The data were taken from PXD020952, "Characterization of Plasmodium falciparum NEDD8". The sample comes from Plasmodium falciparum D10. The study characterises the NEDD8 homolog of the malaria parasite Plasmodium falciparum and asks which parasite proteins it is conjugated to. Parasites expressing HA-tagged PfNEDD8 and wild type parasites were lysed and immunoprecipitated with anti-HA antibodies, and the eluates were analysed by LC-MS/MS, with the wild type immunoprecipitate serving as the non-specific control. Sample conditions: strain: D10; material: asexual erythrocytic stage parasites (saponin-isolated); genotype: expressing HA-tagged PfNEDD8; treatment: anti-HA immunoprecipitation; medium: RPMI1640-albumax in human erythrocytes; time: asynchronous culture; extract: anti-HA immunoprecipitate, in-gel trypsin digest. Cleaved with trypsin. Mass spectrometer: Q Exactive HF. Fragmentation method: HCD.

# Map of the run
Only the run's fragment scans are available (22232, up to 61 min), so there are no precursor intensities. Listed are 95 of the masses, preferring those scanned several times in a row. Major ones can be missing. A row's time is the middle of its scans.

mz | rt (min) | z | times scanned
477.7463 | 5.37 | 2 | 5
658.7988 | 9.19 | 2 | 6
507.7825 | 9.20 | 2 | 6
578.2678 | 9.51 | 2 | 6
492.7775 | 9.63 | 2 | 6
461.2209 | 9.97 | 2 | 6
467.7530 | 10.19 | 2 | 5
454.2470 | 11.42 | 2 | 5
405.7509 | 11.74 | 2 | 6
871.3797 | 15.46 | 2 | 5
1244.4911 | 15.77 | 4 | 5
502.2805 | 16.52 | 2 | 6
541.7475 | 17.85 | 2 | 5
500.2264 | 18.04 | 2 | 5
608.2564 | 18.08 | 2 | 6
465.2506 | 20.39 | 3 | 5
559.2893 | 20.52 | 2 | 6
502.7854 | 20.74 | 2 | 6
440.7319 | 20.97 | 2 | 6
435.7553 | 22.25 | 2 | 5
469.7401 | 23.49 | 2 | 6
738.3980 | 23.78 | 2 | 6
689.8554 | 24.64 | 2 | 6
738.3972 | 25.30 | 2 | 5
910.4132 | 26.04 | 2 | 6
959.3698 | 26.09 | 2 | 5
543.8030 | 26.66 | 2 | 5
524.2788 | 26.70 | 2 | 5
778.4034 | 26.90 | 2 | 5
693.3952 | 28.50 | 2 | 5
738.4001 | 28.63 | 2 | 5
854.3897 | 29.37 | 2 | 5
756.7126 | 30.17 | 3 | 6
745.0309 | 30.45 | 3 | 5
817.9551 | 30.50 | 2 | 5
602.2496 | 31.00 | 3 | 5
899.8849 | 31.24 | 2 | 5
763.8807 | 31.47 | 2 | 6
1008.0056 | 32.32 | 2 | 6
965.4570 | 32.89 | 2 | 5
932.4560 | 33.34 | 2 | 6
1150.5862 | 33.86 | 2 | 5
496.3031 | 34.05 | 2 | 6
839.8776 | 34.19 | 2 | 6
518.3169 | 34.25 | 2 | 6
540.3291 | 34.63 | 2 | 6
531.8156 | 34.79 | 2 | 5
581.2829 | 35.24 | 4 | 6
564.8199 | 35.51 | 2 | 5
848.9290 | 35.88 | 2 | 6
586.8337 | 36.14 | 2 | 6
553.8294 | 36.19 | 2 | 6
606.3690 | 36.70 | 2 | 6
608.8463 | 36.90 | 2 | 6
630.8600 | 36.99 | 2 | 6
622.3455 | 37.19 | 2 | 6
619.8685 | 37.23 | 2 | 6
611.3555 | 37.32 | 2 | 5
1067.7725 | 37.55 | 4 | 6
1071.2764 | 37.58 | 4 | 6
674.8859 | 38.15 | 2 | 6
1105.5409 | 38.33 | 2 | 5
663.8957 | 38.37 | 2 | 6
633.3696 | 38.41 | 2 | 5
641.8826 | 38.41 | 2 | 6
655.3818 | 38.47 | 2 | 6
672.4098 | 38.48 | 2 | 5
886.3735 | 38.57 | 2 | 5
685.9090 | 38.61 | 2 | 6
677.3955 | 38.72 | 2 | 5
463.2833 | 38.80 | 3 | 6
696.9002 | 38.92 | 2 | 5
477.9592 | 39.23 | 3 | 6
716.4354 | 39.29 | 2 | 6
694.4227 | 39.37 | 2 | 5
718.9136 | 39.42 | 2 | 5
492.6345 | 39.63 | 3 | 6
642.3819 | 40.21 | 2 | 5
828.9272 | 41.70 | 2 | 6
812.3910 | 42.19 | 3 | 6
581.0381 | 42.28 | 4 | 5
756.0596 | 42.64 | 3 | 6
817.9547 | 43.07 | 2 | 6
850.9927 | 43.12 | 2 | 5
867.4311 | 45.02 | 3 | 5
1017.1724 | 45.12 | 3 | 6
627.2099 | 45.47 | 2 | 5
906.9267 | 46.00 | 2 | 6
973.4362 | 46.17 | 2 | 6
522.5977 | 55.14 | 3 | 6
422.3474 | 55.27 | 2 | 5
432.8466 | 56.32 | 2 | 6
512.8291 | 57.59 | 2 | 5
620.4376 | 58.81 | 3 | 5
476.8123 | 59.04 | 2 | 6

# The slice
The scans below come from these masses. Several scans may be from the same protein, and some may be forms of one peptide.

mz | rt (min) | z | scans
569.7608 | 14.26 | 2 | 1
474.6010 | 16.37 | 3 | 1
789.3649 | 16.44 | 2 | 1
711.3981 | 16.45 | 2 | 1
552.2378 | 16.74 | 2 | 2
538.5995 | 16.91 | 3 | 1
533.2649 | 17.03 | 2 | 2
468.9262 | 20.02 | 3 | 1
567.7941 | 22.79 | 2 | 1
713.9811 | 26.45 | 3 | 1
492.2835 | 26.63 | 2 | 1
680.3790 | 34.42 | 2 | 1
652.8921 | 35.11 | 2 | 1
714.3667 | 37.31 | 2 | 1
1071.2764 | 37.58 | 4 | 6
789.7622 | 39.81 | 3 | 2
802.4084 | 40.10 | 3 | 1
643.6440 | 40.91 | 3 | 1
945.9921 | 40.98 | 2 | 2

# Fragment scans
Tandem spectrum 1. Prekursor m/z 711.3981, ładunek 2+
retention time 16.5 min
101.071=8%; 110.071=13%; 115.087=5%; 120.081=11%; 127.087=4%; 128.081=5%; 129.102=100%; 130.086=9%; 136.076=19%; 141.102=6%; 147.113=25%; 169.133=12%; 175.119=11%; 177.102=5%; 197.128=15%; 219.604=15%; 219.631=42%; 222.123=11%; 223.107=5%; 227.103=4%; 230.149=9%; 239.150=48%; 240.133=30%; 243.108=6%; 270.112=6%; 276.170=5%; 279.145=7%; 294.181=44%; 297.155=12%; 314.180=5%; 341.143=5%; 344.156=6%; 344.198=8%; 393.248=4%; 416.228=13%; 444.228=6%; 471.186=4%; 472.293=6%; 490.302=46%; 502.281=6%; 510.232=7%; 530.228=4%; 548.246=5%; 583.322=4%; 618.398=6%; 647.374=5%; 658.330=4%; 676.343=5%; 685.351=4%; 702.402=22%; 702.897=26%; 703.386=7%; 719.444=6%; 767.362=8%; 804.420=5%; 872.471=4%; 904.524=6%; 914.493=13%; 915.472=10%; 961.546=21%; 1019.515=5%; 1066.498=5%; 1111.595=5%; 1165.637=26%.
Peak annotations:
| m/z | ion |
|---|---|
| 129.102 | y1-H2O |
| 239.150 | b2-H2O |
| 490.302 | y4 |
| 294.181 | y2 |
| 240.133 | b2-NH3 |
| 1165.637 | y11 |
| 147.113 | y1 |
| 961.546 | y9 |
| 197.128 | int PV |
| 169.133 | int PV-CO |
| 297.155 | b3-NH3 |
| 120.081 | immonium F |
| 915.472 | b9-NH3 |
| 130.086 | y1-NH3 |
| 230.149 | int TK |
| 344.198 | int PVF |
| 101.071 | a1 |
| 279.145 | b6-H2O^2+ |
| 444.228 | b4-NH3 |
| 719.444 | y6 |
| 243.108 | int GGQ |
| 618.398 | y5 |
| 904.524 | y8 |
| 472.293 | y4-H2O |
| 344.156 | int GGQT |
| 647.374 | y12^2+ |
| 1111.595 | b11-NH3 |
| 276.170 | y2-H2O |
| 314.180 | b3 |
| 393.248 | y3 |
| 583.322 | y11^2+ |
Putative peptide: QKGFGGQTKPVFK
Probability correct: 0.99

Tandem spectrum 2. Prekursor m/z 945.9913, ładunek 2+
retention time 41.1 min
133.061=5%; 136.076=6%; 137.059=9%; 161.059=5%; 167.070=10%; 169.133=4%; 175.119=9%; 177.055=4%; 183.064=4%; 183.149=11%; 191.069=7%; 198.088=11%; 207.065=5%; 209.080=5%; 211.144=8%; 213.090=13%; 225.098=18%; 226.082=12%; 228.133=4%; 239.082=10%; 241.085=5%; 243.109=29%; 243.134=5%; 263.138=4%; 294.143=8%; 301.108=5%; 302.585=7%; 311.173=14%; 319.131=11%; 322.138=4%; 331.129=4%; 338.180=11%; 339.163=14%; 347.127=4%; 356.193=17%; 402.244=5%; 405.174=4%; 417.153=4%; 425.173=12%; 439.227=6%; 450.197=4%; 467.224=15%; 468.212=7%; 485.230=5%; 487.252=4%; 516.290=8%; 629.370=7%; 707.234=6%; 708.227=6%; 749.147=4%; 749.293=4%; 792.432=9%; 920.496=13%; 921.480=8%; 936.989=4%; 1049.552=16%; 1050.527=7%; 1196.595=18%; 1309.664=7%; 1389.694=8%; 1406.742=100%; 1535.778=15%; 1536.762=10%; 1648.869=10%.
Peak annotations:
| m/z | ion |
|---|---|
| 1406.742 | y11 |
| 243.109 | b2 |
| 225.098 | b2-H2O |
| 1196.595 | y9 |
| 356.193 | b3 |
| 1049.552 | y8 |
| 467.224 | b4-H2O |
| 1535.778 | y12 |
| 339.163 | b3-NH3 |
| 920.496 | y7 |
| 226.082 | b2-NH3 |
| 183.149 | int PL-CO |
| 338.180 | b3-H2O |
| 1648.869 | y13 |
| 175.119 | y1 |
| 792.432 | y6 |
| 211.144 | int PL |
| 1389.694 | y11-NH3 |
| 516.290 | y4 |
| 468.212 | b4-NH3 |
| 1309.664 | y10 |
| 629.370 | y5 |
| 136.076 | immonium Y |
| 485.230 | b4 |
| 243.134 | int LE |
| 402.244 | y3 |
| 936.989 | p-H2O^2+ |
| 405.174 | int FEQ |
| 487.252 | int EPLF |
| 228.133 | int NL |
Putative peptide: QNLEPLFEQYINNLR
Probability correct: 0.99

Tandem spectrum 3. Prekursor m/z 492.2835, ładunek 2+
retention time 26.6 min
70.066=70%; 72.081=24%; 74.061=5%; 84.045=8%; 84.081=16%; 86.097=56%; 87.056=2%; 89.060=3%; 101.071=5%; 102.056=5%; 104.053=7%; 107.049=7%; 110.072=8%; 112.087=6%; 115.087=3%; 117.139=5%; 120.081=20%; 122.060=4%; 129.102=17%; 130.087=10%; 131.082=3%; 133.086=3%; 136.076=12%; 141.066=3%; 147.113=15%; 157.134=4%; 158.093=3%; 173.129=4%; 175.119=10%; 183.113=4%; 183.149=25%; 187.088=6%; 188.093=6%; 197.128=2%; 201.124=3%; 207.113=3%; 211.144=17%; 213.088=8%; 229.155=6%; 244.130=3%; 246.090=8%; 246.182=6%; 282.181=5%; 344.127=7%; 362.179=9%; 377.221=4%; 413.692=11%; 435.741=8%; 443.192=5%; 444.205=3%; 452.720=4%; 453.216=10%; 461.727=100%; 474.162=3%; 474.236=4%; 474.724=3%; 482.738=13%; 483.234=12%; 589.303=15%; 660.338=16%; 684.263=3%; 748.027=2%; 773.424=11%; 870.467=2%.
Peak annotations:
| m/z | ion |
|---|---|
| 70.066 | immonium P |
| 86.097 | immonium L/I |
| 183.149 | a2 |
| 72.081 | immonium V |
| 129.102 | y1-H2O |
| 211.144 | b2 |
| 84.081 | immonium K-NH3 |
| 660.338 | y6 |
| 147.113 | y1 |
| 589.303 | y5 |
| 773.424 | y7 |
| 130.087 | y1-NH3 |
| 435.741 | y8^2+ |
| 213.088 | int PD |
| 344.127 | int PDM |
| 104.053 | immonium M |
| 229.155 | y2-NH3 |
| 246.182 | y2 |
| 282.181 | int PLA |
| 474.236 | y4-H2O |
| 377.221 | y3 |
| 870.467 | y8 |
Putative peptide: LPLAPDMVK
Probability correct: 0.99

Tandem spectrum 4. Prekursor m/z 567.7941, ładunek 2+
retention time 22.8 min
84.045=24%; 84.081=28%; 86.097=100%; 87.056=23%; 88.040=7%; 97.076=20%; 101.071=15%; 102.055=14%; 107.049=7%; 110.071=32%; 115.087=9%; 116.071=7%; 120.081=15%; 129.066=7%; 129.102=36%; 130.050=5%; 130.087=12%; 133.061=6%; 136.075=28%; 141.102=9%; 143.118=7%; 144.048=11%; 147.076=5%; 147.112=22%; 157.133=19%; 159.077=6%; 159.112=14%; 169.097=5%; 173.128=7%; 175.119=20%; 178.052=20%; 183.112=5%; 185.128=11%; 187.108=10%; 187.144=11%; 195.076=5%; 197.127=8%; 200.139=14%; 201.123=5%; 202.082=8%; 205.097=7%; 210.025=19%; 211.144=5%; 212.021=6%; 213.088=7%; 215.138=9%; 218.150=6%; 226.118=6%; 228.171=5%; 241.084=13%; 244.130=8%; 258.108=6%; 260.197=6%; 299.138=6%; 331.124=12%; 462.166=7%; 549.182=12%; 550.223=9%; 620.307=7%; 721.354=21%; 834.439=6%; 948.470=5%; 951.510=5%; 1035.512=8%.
Peak annotations:
| m/z | ion |
|---|---|
| 86.097 | immonium L/I |
| 129.102 | y1-H2O |
| 84.081 | immonium K-NH3 |
| 87.056 | immonium N |
| 147.112 | y1 |
| 721.354 | y6 |
| 159.112 | a2 |
| 130.087 | y1-NH3 |
| 331.124 | int TND |
| 187.108 | b2 |
| 1035.512 | y9 |
| 620.307 | y5 |
| 88.040 | immonium D |
| 462.166 | int TNDM |
| 260.197 | y2 |
| 834.439 | y7 |
| 169.097 | b2-H2O |
Putative peptide: VSNITNDMIK
Probability correct: 0.99

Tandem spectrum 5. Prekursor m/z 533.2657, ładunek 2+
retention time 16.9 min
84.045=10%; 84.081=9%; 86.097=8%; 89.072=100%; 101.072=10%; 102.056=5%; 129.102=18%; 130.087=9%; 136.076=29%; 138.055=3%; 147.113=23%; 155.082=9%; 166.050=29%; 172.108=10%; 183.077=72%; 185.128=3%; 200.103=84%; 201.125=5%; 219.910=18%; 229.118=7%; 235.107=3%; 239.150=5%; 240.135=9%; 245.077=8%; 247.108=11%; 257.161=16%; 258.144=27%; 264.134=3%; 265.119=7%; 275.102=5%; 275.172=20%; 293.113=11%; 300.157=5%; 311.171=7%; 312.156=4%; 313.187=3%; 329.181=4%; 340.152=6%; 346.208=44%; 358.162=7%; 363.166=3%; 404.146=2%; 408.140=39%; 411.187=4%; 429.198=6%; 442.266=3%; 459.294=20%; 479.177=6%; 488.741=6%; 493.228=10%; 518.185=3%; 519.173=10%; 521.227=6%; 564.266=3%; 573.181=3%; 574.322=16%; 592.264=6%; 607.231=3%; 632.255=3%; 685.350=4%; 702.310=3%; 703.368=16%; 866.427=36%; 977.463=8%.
Peak annotations:
| m/z | ion |
|---|---|
| 200.103 | b2 |
| 183.077 | b2-NH3 |
| 346.208 | y3 |
| 408.140 | int YED |
| 866.427 | y7 |
| 136.076 | immonium Y |
| 258.144 | y2-NH3 |
| 147.113 | y1 |
| 459.294 | y4 |
| 275.172 | y2 |
| 129.102 | y1-H2O |
| 257.161 | y2-H2O |
| 703.368 | y6 |
| 574.322 | y5 |
| 293.113 | int YE |
| 101.072 | immonium Q |
| 172.108 | a2 |
| 84.045 | immonium E-H2O |
| 130.087 | y1-NH3 |
| 84.081 | immonium K-NH3 |
| 245.077 | int ED |
| 977.463 | y8-NH3 |
| 86.097 | immonium L/I |
| 265.119 | int YE-CO |
| 358.162 | int EDI |
| 229.118 | int DI |
| 488.741 | y8-H2O^2+ |
| 429.198 | int EDIA |
| 340.152 | int EDI-H2O |
| 521.227 | int YEDI |
| 201.125 | int DI-CO |
| 275.102 | int YE-H2O |
| 300.157 | int DIA |
| 102.056 | immonium E |
| 329.181 | y3-NH3 |
| 685.350 | y6-H2O |
| 363.166 | b3 |
| 442.266 | y4-NH3 |
| 313.187 | int IAQ |
| 185.128 | int IA |
| 607.231 | b5 |
| 702.310 | b6-H2O |
Putative peptide: AQYEDIAQK
Probability correct: 0.99

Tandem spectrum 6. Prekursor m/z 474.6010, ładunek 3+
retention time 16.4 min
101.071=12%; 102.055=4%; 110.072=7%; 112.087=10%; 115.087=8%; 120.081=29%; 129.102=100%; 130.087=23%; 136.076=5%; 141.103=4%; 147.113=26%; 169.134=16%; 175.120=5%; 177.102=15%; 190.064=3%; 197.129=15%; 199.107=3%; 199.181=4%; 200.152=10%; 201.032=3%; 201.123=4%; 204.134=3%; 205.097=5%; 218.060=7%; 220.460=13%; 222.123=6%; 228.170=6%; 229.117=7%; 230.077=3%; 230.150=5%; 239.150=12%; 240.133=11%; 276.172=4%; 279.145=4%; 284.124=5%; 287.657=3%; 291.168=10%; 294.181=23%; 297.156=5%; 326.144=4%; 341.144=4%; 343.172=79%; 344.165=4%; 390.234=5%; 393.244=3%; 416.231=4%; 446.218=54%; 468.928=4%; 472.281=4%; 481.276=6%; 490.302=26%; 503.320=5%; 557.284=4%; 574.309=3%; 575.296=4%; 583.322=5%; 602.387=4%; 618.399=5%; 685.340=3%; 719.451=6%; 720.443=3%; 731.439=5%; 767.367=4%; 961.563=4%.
Same neutral mass as scan 1, at another charge and at about the same time. Shared peaks include that scan's y1, y2, y4, y5, y6 and y11^2+.
Peak annotations:
| m/z | ion |
|---|---|
| 129.102 | y1-H2O |
| 343.172 | b7-H2O^2+ |
| 120.081 | b2-H2O^2+ |
| 490.302 | y4 |
| 147.113 | y1 |
| 294.181 | y2 |
| 130.087 | y1-NH3 |
| 177.102 | int GF-CO |
| 197.129 | y3^2+ |
| 239.150 | b2-H2O |
| 101.071 | a1 |
| 240.133 | b2-NH3 |
| 719.451 | y6 |
| 481.276 | y9^2+ |
| 222.123 | b4-H2O^2+ |
| 230.150 | int TK |
| 297.156 | b3-NH3 |
| 618.399 | y5 |
| 583.322 | y11^2+ |
| 205.097 | int GF |
| 276.172 | y2-H2O |
| 557.284 | b6-H2O |
| 279.145 | b6-H2O^2+ |
| 575.296 | b6 |
| 468.928 | p-NH3^3+ |
| 685.340 | b7-H2O |
Putative peptide: QKGFGGQTKPVFK
Probability correct: 0.99

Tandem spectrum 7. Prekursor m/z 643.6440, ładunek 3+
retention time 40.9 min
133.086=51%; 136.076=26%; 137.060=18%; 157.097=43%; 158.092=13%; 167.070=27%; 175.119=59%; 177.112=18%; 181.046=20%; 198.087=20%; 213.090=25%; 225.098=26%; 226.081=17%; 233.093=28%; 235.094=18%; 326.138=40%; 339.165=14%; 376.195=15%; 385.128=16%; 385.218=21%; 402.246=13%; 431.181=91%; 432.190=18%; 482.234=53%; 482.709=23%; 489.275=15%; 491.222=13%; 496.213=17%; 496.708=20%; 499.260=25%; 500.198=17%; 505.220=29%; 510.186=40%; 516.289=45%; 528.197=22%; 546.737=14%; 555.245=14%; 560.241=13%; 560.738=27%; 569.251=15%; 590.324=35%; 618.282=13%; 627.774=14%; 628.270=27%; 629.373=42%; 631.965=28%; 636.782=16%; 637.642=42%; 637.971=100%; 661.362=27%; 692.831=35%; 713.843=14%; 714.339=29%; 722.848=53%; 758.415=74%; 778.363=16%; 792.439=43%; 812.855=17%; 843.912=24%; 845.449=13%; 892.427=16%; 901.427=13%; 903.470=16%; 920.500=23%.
Relative to scan 2, this peptide measures about 37.94 Da heavier. Recurring here: that scan's y1, y3, y4, y5, y6 and y7.
Peak annotations:
| m/z | ion |
|---|---|
| 637.971 | p-NH3^3+ |
| 175.119 | y1 |
| 722.848 | y11^2+ |
| 516.289 | y4 |
| 792.439 | y6 |
| 629.373 | y5 |
| 637.642 | p-H2O^3+ |
| 714.339 | y11-NH3^2+ |
| 136.076 | immonium Y |
| 225.098 | b2-H2O |
| 499.260 | y4-NH3 |
| 843.912 | y13^2+ |
| 920.500 | y7 |
| 385.218 | y3-NH3 |
| 226.081 | b2-NH3 |
| 903.470 | y7-NH3 |
| 892.427 | y14-NH3^2+ |
| 778.363 | y12-H2O^2+ |
| 713.843 | y11-H2O^2+ |
| 339.165 | b3-NH3 |
| 158.092 | y1-NH3 |
| 402.246 | y3 |
Putative peptide: QNLEPLFEQYINNLR with a calcium ion in place of two protons (+37.947 Da) (unlocalised)
Probability correct: 0.90

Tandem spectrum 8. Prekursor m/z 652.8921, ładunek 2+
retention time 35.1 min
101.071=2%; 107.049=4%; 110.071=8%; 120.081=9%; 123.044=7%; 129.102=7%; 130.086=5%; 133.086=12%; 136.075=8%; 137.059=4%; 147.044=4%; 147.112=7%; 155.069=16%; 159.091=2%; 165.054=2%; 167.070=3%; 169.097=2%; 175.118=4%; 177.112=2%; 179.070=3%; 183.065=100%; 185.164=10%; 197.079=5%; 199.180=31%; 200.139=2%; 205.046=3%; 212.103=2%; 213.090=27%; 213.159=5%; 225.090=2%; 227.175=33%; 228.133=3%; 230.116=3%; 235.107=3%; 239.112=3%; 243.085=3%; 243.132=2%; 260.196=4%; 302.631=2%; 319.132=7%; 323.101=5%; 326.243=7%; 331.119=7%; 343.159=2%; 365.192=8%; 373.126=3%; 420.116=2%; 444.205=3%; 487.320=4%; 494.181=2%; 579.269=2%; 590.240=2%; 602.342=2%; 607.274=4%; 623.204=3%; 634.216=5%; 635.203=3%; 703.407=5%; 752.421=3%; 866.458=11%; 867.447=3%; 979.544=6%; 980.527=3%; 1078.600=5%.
Peak annotations:
| m/z | ion |
|---|---|
| 227.175 | b2 |
| 199.180 | a2 |
| 866.458 | y7 |
| 136.075 | immonium Y |
| 129.102 | y1-H2O |
| 326.243 | b3 |
| 147.112 | y1 |
| 979.544 | y8 |
| 130.086 | y1-NH3 |
| 1078.600 | y9 |
| 260.196 | y2 |
| 487.320 | y4 |
| 444.205 | int TDNI |
| 343.159 | int DNI |
Putative peptide: LLVIYTDNILK
Probability correct: 0.99

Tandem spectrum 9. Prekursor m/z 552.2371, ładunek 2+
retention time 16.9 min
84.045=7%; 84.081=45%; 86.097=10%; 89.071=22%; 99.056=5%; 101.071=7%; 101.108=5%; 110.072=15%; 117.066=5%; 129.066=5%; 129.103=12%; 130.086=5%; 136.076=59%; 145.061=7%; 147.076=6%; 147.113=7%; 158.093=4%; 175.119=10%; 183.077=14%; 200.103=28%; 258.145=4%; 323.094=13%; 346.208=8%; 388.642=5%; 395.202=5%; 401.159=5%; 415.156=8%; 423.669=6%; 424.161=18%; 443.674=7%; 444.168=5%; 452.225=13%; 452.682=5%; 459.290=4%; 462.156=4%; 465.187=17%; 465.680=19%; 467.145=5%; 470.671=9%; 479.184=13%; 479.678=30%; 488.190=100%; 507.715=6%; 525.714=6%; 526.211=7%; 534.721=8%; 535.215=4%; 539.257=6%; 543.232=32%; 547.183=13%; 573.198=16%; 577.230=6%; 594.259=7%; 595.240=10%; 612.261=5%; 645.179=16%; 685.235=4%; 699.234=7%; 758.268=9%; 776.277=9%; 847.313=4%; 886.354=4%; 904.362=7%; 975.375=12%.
Against scan 5, this peptide measures about 37.94 Da heavier. The peaks in common include that scan's b2, y1, y3 and y4. Shifted by that mass: scan 5's b5 to 645.179, y5 to 612.261, y7 to 904.362.
Peak annotations:
| m/z | ion |
|---|---|
| 136.076 | immonium Y |
| 84.081 | immonium K-NH3 |
| 543.232 | p-H2O^2+ |
| 200.103 | b2 |
| 645.179 | b5 |
| 183.077 | b2-NH3 |
| 129.103 | y1-H2O |
| 595.240 | y5-NH3 |
| 86.097 | immonium L/I |
| 758.268 | b6 |
| 346.208 | y3 |
| 101.071 | immonium Q |
| 84.045 | immonium E-H2O |
| 594.259 | y5-H2O |
| 147.113 | y1 |
| 904.362 | y7 |
| 443.674 | y7-H2O^2+ |
| 507.715 | y8-H2O^2+ |
| 467.145 | int ED(ca)IA |
| 444.168 | y7-NH3^2+ |
| 452.682 | y7^2+ |
| 612.261 | y5 |
| 101.108 | immonium K |
| 130.086 | y1-NH3 |
| 886.354 | y7-H2O |
| 258.145 | y2-NH3 |
| 459.290 | y4 |
Putative peptide: AQYEDIAQK, carrying a calcium ion in place of two protons (+37.947 Da) at an undetermined site
Probability correct: 0.90

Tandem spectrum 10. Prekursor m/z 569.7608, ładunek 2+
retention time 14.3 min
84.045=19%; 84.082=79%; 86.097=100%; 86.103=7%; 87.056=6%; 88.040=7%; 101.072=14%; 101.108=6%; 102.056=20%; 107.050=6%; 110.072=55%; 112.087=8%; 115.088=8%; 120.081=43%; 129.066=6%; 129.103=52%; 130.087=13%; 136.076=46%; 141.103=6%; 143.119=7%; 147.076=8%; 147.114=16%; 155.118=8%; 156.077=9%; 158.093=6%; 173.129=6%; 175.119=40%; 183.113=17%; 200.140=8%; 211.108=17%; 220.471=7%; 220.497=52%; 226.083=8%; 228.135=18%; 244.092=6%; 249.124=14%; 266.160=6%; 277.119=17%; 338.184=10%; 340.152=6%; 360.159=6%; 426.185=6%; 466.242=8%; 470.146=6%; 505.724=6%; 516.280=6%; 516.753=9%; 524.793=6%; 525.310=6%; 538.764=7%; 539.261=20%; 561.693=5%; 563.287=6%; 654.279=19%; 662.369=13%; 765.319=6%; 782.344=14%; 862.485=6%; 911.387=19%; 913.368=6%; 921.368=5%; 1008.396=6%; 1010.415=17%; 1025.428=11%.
Peak annotations:
| m/z | ion |
|---|---|
| 86.097 | immonium L/I |
| 136.076 | immonium Y |
| 175.119 | y1 |
| 539.261 | y4 |
| 102.056 | immonium E |
| 84.045 | immonium E-H2O |
| 911.387 | y7 |
| 654.279 | y5 |
| 228.135 | b2 |
| 211.108 | b2-NH3 |
| 782.344 | y6 |
| 101.072 | immonium Q |
| 1025.428 | y8 |
| 338.184 | y2 |
| 112.087 | immonium R-NH3 |
| 200.140 | a2 |
| 88.040 | immonium D |
| 87.056 | immonium N |
| 765.319 | y6-NH3 |
| 158.093 | y1-NH3 |
| 340.152 | b3-NH3 |
| 1008.396 | y8-NH3 |
Putative peptide: LNEQDNSYR
Probability correct: 0.99

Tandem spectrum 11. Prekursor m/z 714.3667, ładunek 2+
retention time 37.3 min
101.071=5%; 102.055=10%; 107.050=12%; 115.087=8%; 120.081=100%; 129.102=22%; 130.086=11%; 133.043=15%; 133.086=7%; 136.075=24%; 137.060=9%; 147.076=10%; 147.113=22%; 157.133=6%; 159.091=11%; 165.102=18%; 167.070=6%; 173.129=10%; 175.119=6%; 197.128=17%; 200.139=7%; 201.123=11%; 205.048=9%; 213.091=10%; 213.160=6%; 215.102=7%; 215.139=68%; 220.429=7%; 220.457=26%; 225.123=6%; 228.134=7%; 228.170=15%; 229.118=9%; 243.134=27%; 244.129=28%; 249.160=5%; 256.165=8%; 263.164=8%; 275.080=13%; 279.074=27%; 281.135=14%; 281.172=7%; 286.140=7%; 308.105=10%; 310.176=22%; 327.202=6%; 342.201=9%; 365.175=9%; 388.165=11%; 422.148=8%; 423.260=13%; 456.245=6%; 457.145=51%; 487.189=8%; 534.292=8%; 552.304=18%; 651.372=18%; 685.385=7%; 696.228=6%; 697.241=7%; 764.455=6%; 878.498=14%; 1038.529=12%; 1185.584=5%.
Peak annotations:
| m/z | ion |
|---|---|
| 120.081 | immonium F |
| 215.139 | a2 |
| 243.134 | b2 |
| 136.075 | immonium Y |
| 310.176 | y2 |
| 129.102 | y1-H2O |
| 147.113 | y1 |
| 651.372 | y5 |
| 552.304 | y4 |
| 133.043 | immonium C(cam) |
| 878.498 | y7 |
| 423.260 | y3 |
| 275.080 | int C(cam)N |
| 1038.529 | y8 |
| 130.086 | y1-NH3 |
| 201.123 | int VE-CO |
| 388.165 | int C(cam)NI |
| 102.055 | a1 |
| 308.105 | int FC(cam) |
| 229.118 | int VE |
| 342.201 | int IVE |
| 422.148 | int FC(cam)N |
| 534.292 | y4-H2O |
| 228.134 | int NI |
| 200.139 | int NI-CO |
| 225.123 | b2-H2O |
| 327.202 | int NIV |
| 764.455 | y6 |
| 456.245 | int NIVE |
| 213.160 | int IV |
Putative peptide: ELFC(cam)NIVELYK
Probability correct: 0.99

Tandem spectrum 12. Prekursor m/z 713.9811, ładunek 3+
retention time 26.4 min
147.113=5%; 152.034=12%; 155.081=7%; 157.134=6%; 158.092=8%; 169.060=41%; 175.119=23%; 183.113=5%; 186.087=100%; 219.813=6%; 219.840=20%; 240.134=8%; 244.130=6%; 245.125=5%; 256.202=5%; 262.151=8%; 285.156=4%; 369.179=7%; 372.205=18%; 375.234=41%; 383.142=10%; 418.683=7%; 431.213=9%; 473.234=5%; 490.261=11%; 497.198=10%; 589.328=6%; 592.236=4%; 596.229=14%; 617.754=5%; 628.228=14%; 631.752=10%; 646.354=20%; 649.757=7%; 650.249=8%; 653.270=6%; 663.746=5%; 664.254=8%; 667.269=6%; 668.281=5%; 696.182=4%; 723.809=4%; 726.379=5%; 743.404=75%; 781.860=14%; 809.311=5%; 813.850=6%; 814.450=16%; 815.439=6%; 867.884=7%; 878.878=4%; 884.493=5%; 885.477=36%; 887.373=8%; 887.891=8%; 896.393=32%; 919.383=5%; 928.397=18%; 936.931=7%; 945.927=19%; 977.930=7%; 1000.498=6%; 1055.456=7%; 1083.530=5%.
Peak annotations:
| m/z | ion |
|---|---|
| 186.087 | b2 |
| 743.404 | y7 |
| 169.060 | b2-NH3 |
| 375.234 | y3 |
| 885.477 | y9 |
| 896.393 | y18-CH4SO^2+ |
| 175.119 | y1 |
| 646.354 | y6 |
| 945.927 | y19-CH4SO^2+ |
| 372.205 | y7^2+ |
| 928.397 | y18^2+ |
| 490.261 | y4 |
| 158.092 | a2 |
| 262.151 | y2 |
| 240.134 | int AAP |
| 155.081 | int PG |
| 369.179 | int PGVD |
| 977.930 | y19^2+ |
| 1000.498 | y10 |
| 589.328 | y5 |
| 919.383 | y18-H2O^2+ |
| 726.379 | y7-NH3 |
| 245.125 | y2-NH3 |
| 473.234 | y4-NH3 |
| 285.156 | b3 |
Putative peptide: GQVGGDVNVEM(ox)DAAPGVDLSR plus a calcium ion in place of two protons (+37.947 Da), site not determined
Probability correct: 0.90

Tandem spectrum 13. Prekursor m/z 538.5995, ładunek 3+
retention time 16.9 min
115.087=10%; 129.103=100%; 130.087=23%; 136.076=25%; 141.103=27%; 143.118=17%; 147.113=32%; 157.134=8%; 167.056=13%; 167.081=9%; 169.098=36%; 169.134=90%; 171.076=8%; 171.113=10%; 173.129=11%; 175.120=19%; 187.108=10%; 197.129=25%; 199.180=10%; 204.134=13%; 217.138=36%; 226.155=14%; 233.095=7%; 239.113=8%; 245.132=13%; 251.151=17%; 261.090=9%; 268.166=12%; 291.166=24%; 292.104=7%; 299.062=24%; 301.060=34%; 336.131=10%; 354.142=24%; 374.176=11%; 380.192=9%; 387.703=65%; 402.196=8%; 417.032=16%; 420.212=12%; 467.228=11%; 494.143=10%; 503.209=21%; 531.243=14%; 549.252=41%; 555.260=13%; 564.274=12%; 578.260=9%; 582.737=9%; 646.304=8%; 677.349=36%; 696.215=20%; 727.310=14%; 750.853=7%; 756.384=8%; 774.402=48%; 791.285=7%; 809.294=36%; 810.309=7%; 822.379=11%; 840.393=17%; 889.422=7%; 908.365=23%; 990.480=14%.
Peak annotations:
| m/z | ion |
|---|---|
| 129.103 | y1-H2O |
| 387.703 | y7^2+ |
| 774.402 | y7 |
| 549.252 | y5 |
| 217.138 | a2 |
| 677.349 | y6 |
| 147.113 | y1 |
| 291.166 | y3 |
| 354.142 | int HTD |
| 130.087 | y1-NH3 |
| 840.393 | b7 |
| 531.243 | y5-H2O |
| 990.480 | y9 |
| 204.134 | y2 |
| 555.260 | y10-H2O^2+ |
| 245.132 | b2 |
| 420.212 | y4 |
| 564.274 | y10^2+ |
| 822.379 | b7-H2O |
| 374.176 | b3 |
| 467.228 | int LHTD |
| 187.108 | y2-NH3 |
| 336.131 | int HTD-H2O |
| 380.192 | int ELH |
| 756.384 | y7-H2O |
| 402.196 | y4-H2O |
| 750.853 | y13^2+ |
| 889.422 | y8 |
Putative peptide: LMELHTDPKEESGK
Probability correct: 0.99

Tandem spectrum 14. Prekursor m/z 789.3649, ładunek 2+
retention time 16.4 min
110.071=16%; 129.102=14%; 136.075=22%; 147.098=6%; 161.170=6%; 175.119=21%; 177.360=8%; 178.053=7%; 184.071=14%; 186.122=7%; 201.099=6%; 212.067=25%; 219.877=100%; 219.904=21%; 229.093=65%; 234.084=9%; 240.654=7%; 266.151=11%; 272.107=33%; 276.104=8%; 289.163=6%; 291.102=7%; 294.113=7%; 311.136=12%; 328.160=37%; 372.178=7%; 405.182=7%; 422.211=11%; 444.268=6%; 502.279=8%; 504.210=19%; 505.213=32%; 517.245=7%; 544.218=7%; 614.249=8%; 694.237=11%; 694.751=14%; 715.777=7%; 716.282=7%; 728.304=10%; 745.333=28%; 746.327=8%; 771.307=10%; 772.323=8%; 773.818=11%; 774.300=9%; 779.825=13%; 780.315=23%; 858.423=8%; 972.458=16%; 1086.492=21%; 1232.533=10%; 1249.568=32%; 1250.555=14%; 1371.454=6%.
Peak annotations:
| m/z | ion |
|---|---|
| 229.093 | b2 |
| 328.160 | b3 |
| 1249.568 | y10 |
| 745.333 | y6 |
| 212.067 | b2-NH3 |
| 136.075 | immonium Y |
| 175.119 | y1 |
| 1086.492 | y9 |
| 972.458 | y8 |
| 311.136 | b3-NH3 |
| 1232.533 | y10-NH3 |
| 728.304 | y6-NH3 |
| 858.423 | y7 |
| 517.245 | y4 |
| 201.099 | a2 |
| 289.163 | y2 |
Putative peptide: NNVYNNINNNNNR at M+1
Probability correct: 0.99

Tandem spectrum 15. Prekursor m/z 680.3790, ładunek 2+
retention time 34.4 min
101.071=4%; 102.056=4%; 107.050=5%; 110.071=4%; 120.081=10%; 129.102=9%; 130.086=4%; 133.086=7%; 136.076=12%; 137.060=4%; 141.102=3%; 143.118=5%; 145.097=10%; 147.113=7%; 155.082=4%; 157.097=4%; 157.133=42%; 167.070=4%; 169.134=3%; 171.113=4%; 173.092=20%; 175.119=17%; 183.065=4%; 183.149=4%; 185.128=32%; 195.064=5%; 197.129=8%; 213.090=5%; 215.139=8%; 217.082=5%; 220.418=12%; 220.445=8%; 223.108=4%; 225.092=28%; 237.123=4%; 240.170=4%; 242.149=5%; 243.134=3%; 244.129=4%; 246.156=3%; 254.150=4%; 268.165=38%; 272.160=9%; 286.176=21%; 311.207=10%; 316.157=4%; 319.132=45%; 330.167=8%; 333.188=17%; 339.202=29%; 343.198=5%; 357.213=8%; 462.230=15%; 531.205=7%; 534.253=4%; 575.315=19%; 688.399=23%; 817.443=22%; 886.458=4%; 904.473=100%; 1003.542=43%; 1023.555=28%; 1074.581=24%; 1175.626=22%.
Peak annotations:
| m/z | ion |
|---|---|
| 904.473 | y8 |
| 1003.542 | y9 |
| 157.133 | a2 |
| 268.165 | b3-H2O |
| 185.128 | b2 |
| 339.202 | b4-H2O |
| 1074.581 | y10 |
| 688.399 | y6 |
| 817.443 | y7 |
| 1175.626 | y11 |
| 286.176 | b3 |
| 173.092 | int TA |
| 575.315 | y5 |
| 333.188 | y3 |
| 175.119 | y1 |
| 462.230 | y4 |
| 145.097 | int TA-CO |
| 272.160 | int TAV |
| 357.213 | b4 |
| 215.139 | int LT |
| 330.167 | int SEL |
| 197.129 | int LT-H2O |
| 143.118 | int AV-CO |
| 217.082 | int SE |
| 254.150 | int TAV-H2O |
| 171.113 | int AV |
| 886.458 | y8-H2O |
| 155.082 | int TA-H2O |
| 102.056 | immonium E |
| 243.134 | int EL |
| 246.156 | y2 |
Putative peptide: ALTAVSELIESAR
Probability correct: 0.99

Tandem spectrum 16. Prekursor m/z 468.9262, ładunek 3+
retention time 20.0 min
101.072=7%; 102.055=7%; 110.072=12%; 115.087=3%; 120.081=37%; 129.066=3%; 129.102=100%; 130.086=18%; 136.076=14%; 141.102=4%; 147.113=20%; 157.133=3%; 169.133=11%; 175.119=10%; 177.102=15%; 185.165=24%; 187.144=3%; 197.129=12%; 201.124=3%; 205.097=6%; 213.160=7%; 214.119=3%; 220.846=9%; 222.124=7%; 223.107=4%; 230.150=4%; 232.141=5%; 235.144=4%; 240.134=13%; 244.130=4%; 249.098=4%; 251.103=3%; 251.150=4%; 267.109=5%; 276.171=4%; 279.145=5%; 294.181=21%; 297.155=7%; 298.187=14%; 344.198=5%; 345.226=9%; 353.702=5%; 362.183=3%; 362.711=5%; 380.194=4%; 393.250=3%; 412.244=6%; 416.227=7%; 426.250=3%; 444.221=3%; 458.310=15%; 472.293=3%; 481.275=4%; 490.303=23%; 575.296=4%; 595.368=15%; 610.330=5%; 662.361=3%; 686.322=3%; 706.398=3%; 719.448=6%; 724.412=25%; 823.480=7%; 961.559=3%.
Against scan 6, this peptide measures about 17.02 Da lighter. The peaks in common include scan 6's y1, y2, y3^2+, y4, y6 and y9^2+.
Peak annotations:
| m/z | ion |
|---|---|
| 129.102 | y1-H2O |
| 120.081 | immonium F |
| 490.303 | y4 |
| 294.181 | y2 |
| 147.113 | y1 |
| 130.086 | y1-NH3 |
| 240.134 | b2 |
| 197.129 | y3^2+ |
| 101.072 | immonium Q |
| 297.155 | b3 |
| 416.227 | a4 |
| 222.124 | b2-H2O |
| 719.448 | y6 |
| 279.145 | b3-H2O |
| 344.198 | int PVF |
| 276.171 | y2-H2O |
| 223.107 | b2-NH3 |
| 481.275 | y9^2+ |
| 472.293 | y4-H2O |
| 444.221 | b4 |
| 393.250 | y3 |
| 686.322 | b7 |
Putative peptide: (pyro)-QKGFGGQTKPVFK
Probability correct: 0.99

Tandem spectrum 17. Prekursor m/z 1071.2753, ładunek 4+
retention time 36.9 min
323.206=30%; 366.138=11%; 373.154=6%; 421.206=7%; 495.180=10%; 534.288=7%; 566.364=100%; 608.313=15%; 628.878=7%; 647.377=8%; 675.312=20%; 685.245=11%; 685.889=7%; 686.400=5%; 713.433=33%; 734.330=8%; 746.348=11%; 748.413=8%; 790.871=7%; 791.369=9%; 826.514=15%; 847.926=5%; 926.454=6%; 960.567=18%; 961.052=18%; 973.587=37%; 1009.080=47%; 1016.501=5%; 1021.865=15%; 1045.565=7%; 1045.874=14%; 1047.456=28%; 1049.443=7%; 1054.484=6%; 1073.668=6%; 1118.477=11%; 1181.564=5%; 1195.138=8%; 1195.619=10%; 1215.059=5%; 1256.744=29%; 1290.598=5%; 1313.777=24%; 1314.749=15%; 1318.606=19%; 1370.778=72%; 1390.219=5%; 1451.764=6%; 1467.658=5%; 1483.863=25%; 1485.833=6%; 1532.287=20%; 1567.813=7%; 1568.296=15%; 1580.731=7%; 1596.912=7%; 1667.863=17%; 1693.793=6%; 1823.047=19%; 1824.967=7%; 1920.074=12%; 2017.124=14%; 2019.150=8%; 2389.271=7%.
Peak annotations: no assignments
Putative peptide: unidentified

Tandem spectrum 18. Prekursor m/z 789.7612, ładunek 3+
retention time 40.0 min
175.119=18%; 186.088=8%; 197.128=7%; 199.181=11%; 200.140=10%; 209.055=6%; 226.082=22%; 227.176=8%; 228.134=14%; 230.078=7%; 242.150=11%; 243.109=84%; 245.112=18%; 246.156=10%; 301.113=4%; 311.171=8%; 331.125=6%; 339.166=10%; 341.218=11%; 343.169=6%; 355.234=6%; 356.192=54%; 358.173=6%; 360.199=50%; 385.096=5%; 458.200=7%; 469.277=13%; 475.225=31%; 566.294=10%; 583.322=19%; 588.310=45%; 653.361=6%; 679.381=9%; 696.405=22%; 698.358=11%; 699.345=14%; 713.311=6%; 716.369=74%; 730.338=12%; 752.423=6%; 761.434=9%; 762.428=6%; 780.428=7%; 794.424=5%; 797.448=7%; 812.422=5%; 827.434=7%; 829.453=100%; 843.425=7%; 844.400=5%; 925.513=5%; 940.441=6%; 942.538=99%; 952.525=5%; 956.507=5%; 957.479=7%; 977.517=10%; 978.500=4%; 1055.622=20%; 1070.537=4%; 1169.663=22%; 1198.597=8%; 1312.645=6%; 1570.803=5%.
Peak annotations:
| m/z | ion |
|---|---|
| 829.453 | y7 |
| 942.538 | y8 |
| 243.109 | b2 |
| 716.369 | y6 |
| 356.192 | b3 |
| 360.199 | y3 |
| 588.310 | y5 |
| 475.225 | y4 |
| 696.405 | b6 |
| 226.082 | b2-NH3 |
| 1169.663 | y10 |
| 1055.622 | y9 |
| 583.322 | b5 |
| 175.119 | y1 |
| 699.345 | y6-NH3 |
| 228.134 | int LN |
| 469.277 | b4 |
| 341.218 | int ILN |
| 199.181 | int IL-CO |
| 698.358 | y6-H2O |
| 242.150 | int QI |
| 200.140 | int LN-CO |
| 246.156 | y2 |
| 566.294 | b5-NH3 |
| 339.166 | b3-NH3 |
| 679.381 | b6-NH3 |
| 227.176 | int IL |
| 1198.597 | b11 |
| 186.088 | int NA |
| 827.434 | y15-H2O^2+ |
| 780.428 | b7-NH3 |
| 797.448 | b7 |
| 230.078 | int DN |
| 458.200 | y4-NH3 |
| 355.234 | int QIL |
| 331.125 | int TDN |
| 1312.645 | b12 |
| 343.169 | y3-NH3 |
| 925.513 | y8-NH3 |
| 812.422 | y7-NH3 |
| 301.113 | int DNA |
Putative peptide: NQILNLTTDNANILLQIDNAR
Probability correct: 0.99

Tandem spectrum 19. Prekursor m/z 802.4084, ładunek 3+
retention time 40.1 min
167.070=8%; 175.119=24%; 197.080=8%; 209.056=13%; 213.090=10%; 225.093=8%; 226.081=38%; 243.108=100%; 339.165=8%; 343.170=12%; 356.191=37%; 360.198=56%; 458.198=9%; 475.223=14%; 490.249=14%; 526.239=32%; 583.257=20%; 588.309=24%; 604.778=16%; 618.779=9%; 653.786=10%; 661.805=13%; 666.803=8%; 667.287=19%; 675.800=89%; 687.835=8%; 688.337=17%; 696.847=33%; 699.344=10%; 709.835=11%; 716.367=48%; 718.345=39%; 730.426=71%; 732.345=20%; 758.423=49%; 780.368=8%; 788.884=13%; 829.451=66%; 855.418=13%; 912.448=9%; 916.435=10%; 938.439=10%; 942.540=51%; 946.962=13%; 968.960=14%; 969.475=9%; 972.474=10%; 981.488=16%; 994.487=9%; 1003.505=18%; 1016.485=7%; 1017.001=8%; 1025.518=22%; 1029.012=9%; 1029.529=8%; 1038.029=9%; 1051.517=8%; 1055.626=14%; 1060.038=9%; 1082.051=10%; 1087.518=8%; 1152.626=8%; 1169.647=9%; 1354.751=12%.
Relative to scan 18, the neutral mass is about 37.94 Da heavier. Shared peaks include scan 18's y3, y4, y5, y6, y7, y8, y9 and y10.
Peak annotations:
| m/z | ion |
|---|---|
| 243.108 | b2 |
| 829.451 | y7 |
| 360.198 | y3 |
| 942.540 | y8 |
| 716.367 | y6 |
| 226.081 | b2-NH3 |
| 356.191 | b3 |
| 175.119 | y1 |
| 588.309 | y5 |
| 1025.518 | y18^2+ |
| 475.223 | y4 |
| 1055.626 | y9 |
| 968.960 | y17^2+ |
| 855.418 | y15^2+ |
| 1354.751 | y12 |
| 343.170 | y3-NH3 |
| 699.344 | y6-NH3 |
| 1082.051 | y19^2+ |
| 458.198 | y4-NH3 |
| 1169.647 | y10 |
| 1017.001 | y18-NH3^2+ |
| 1152.626 | y10-NH3 |
| 339.165 | b3-NH3 |
Putative peptide: NQILNLTTDNANILLQIDNAR + a calcium ion in place of two protons (+37.947 Da) (site open)
Probability correct: 0.90

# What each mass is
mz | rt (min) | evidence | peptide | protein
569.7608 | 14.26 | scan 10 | LNEQDNSYR | WD repeat-containing protein, putative (O97292)
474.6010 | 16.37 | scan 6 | QKGFGGQTKPVFK | RPL44
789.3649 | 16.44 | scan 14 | NNVYNNINNNNNR at M+1 | WD repeat-containing protein, putative (O97292)
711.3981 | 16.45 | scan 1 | QKGFGGQTKPVFK | RPL44
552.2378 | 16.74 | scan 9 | AQYEDIAQK, carrying a calcium ion in place of two protons (+37.947 Da) at an undetermined site | -
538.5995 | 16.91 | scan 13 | LMELHTDPKEESGK | RPS3A
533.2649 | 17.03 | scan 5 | AQYEDIAQK | -
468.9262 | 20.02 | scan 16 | (pyro)-QKGFGGQTKPVFK | RPL44
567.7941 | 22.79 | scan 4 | VSNITNDMIK | RhopH2
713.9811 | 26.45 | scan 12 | GQVGGDVNVEM(ox)DAAPGVDLSR with a calcium ion in place of two protons (+37.947 Da); the site is not settled | -
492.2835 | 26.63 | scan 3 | LPLAPDMVK | a variant or close relative of RhopH2
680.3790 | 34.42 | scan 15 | ALTAVSELIESAR | Karyopherin beta (Q7KAU3)
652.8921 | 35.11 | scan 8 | LLVIYTDNILK | Cullin-1, putative (Q8IAU5)
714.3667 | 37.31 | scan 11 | ELFC(cam)NIVELYK | Cullin-1, putative (Q8IAU5)
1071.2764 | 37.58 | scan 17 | not assigned | -
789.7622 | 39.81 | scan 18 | NQILNLTTDNANILLQIDNAR | -
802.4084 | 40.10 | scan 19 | NQILNLTTDNANILLQIDNAR with a calcium ion in place of two protons (+37.947 Da); the site is not settled | -
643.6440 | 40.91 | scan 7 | QNLEPLFEQYINNLR with a calcium ion in place of two protons (+37.947 Da); the site is not settled | -
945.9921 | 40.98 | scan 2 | QNLEPLFEQYINNLR | -

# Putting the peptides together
- Scans 3 and 4: 2 peptides of High molecular weight rhoptry protein 2 (RhopH2, Q8I060) or of its close relatives.
- Scans 8 and 11: 2 peptides of Cullin-1, putative (PF3D7_0811000, Q8IAU5). These scans cover residues 174-184 and 444-454 of its 829 residues.
- Scans 10 and 14: 2 peptides of WD repeat-containing protein, putative (PF3D7_0321800, O97292). These scans cover residues 808-816 and 2487-2499 of its 2706 residues.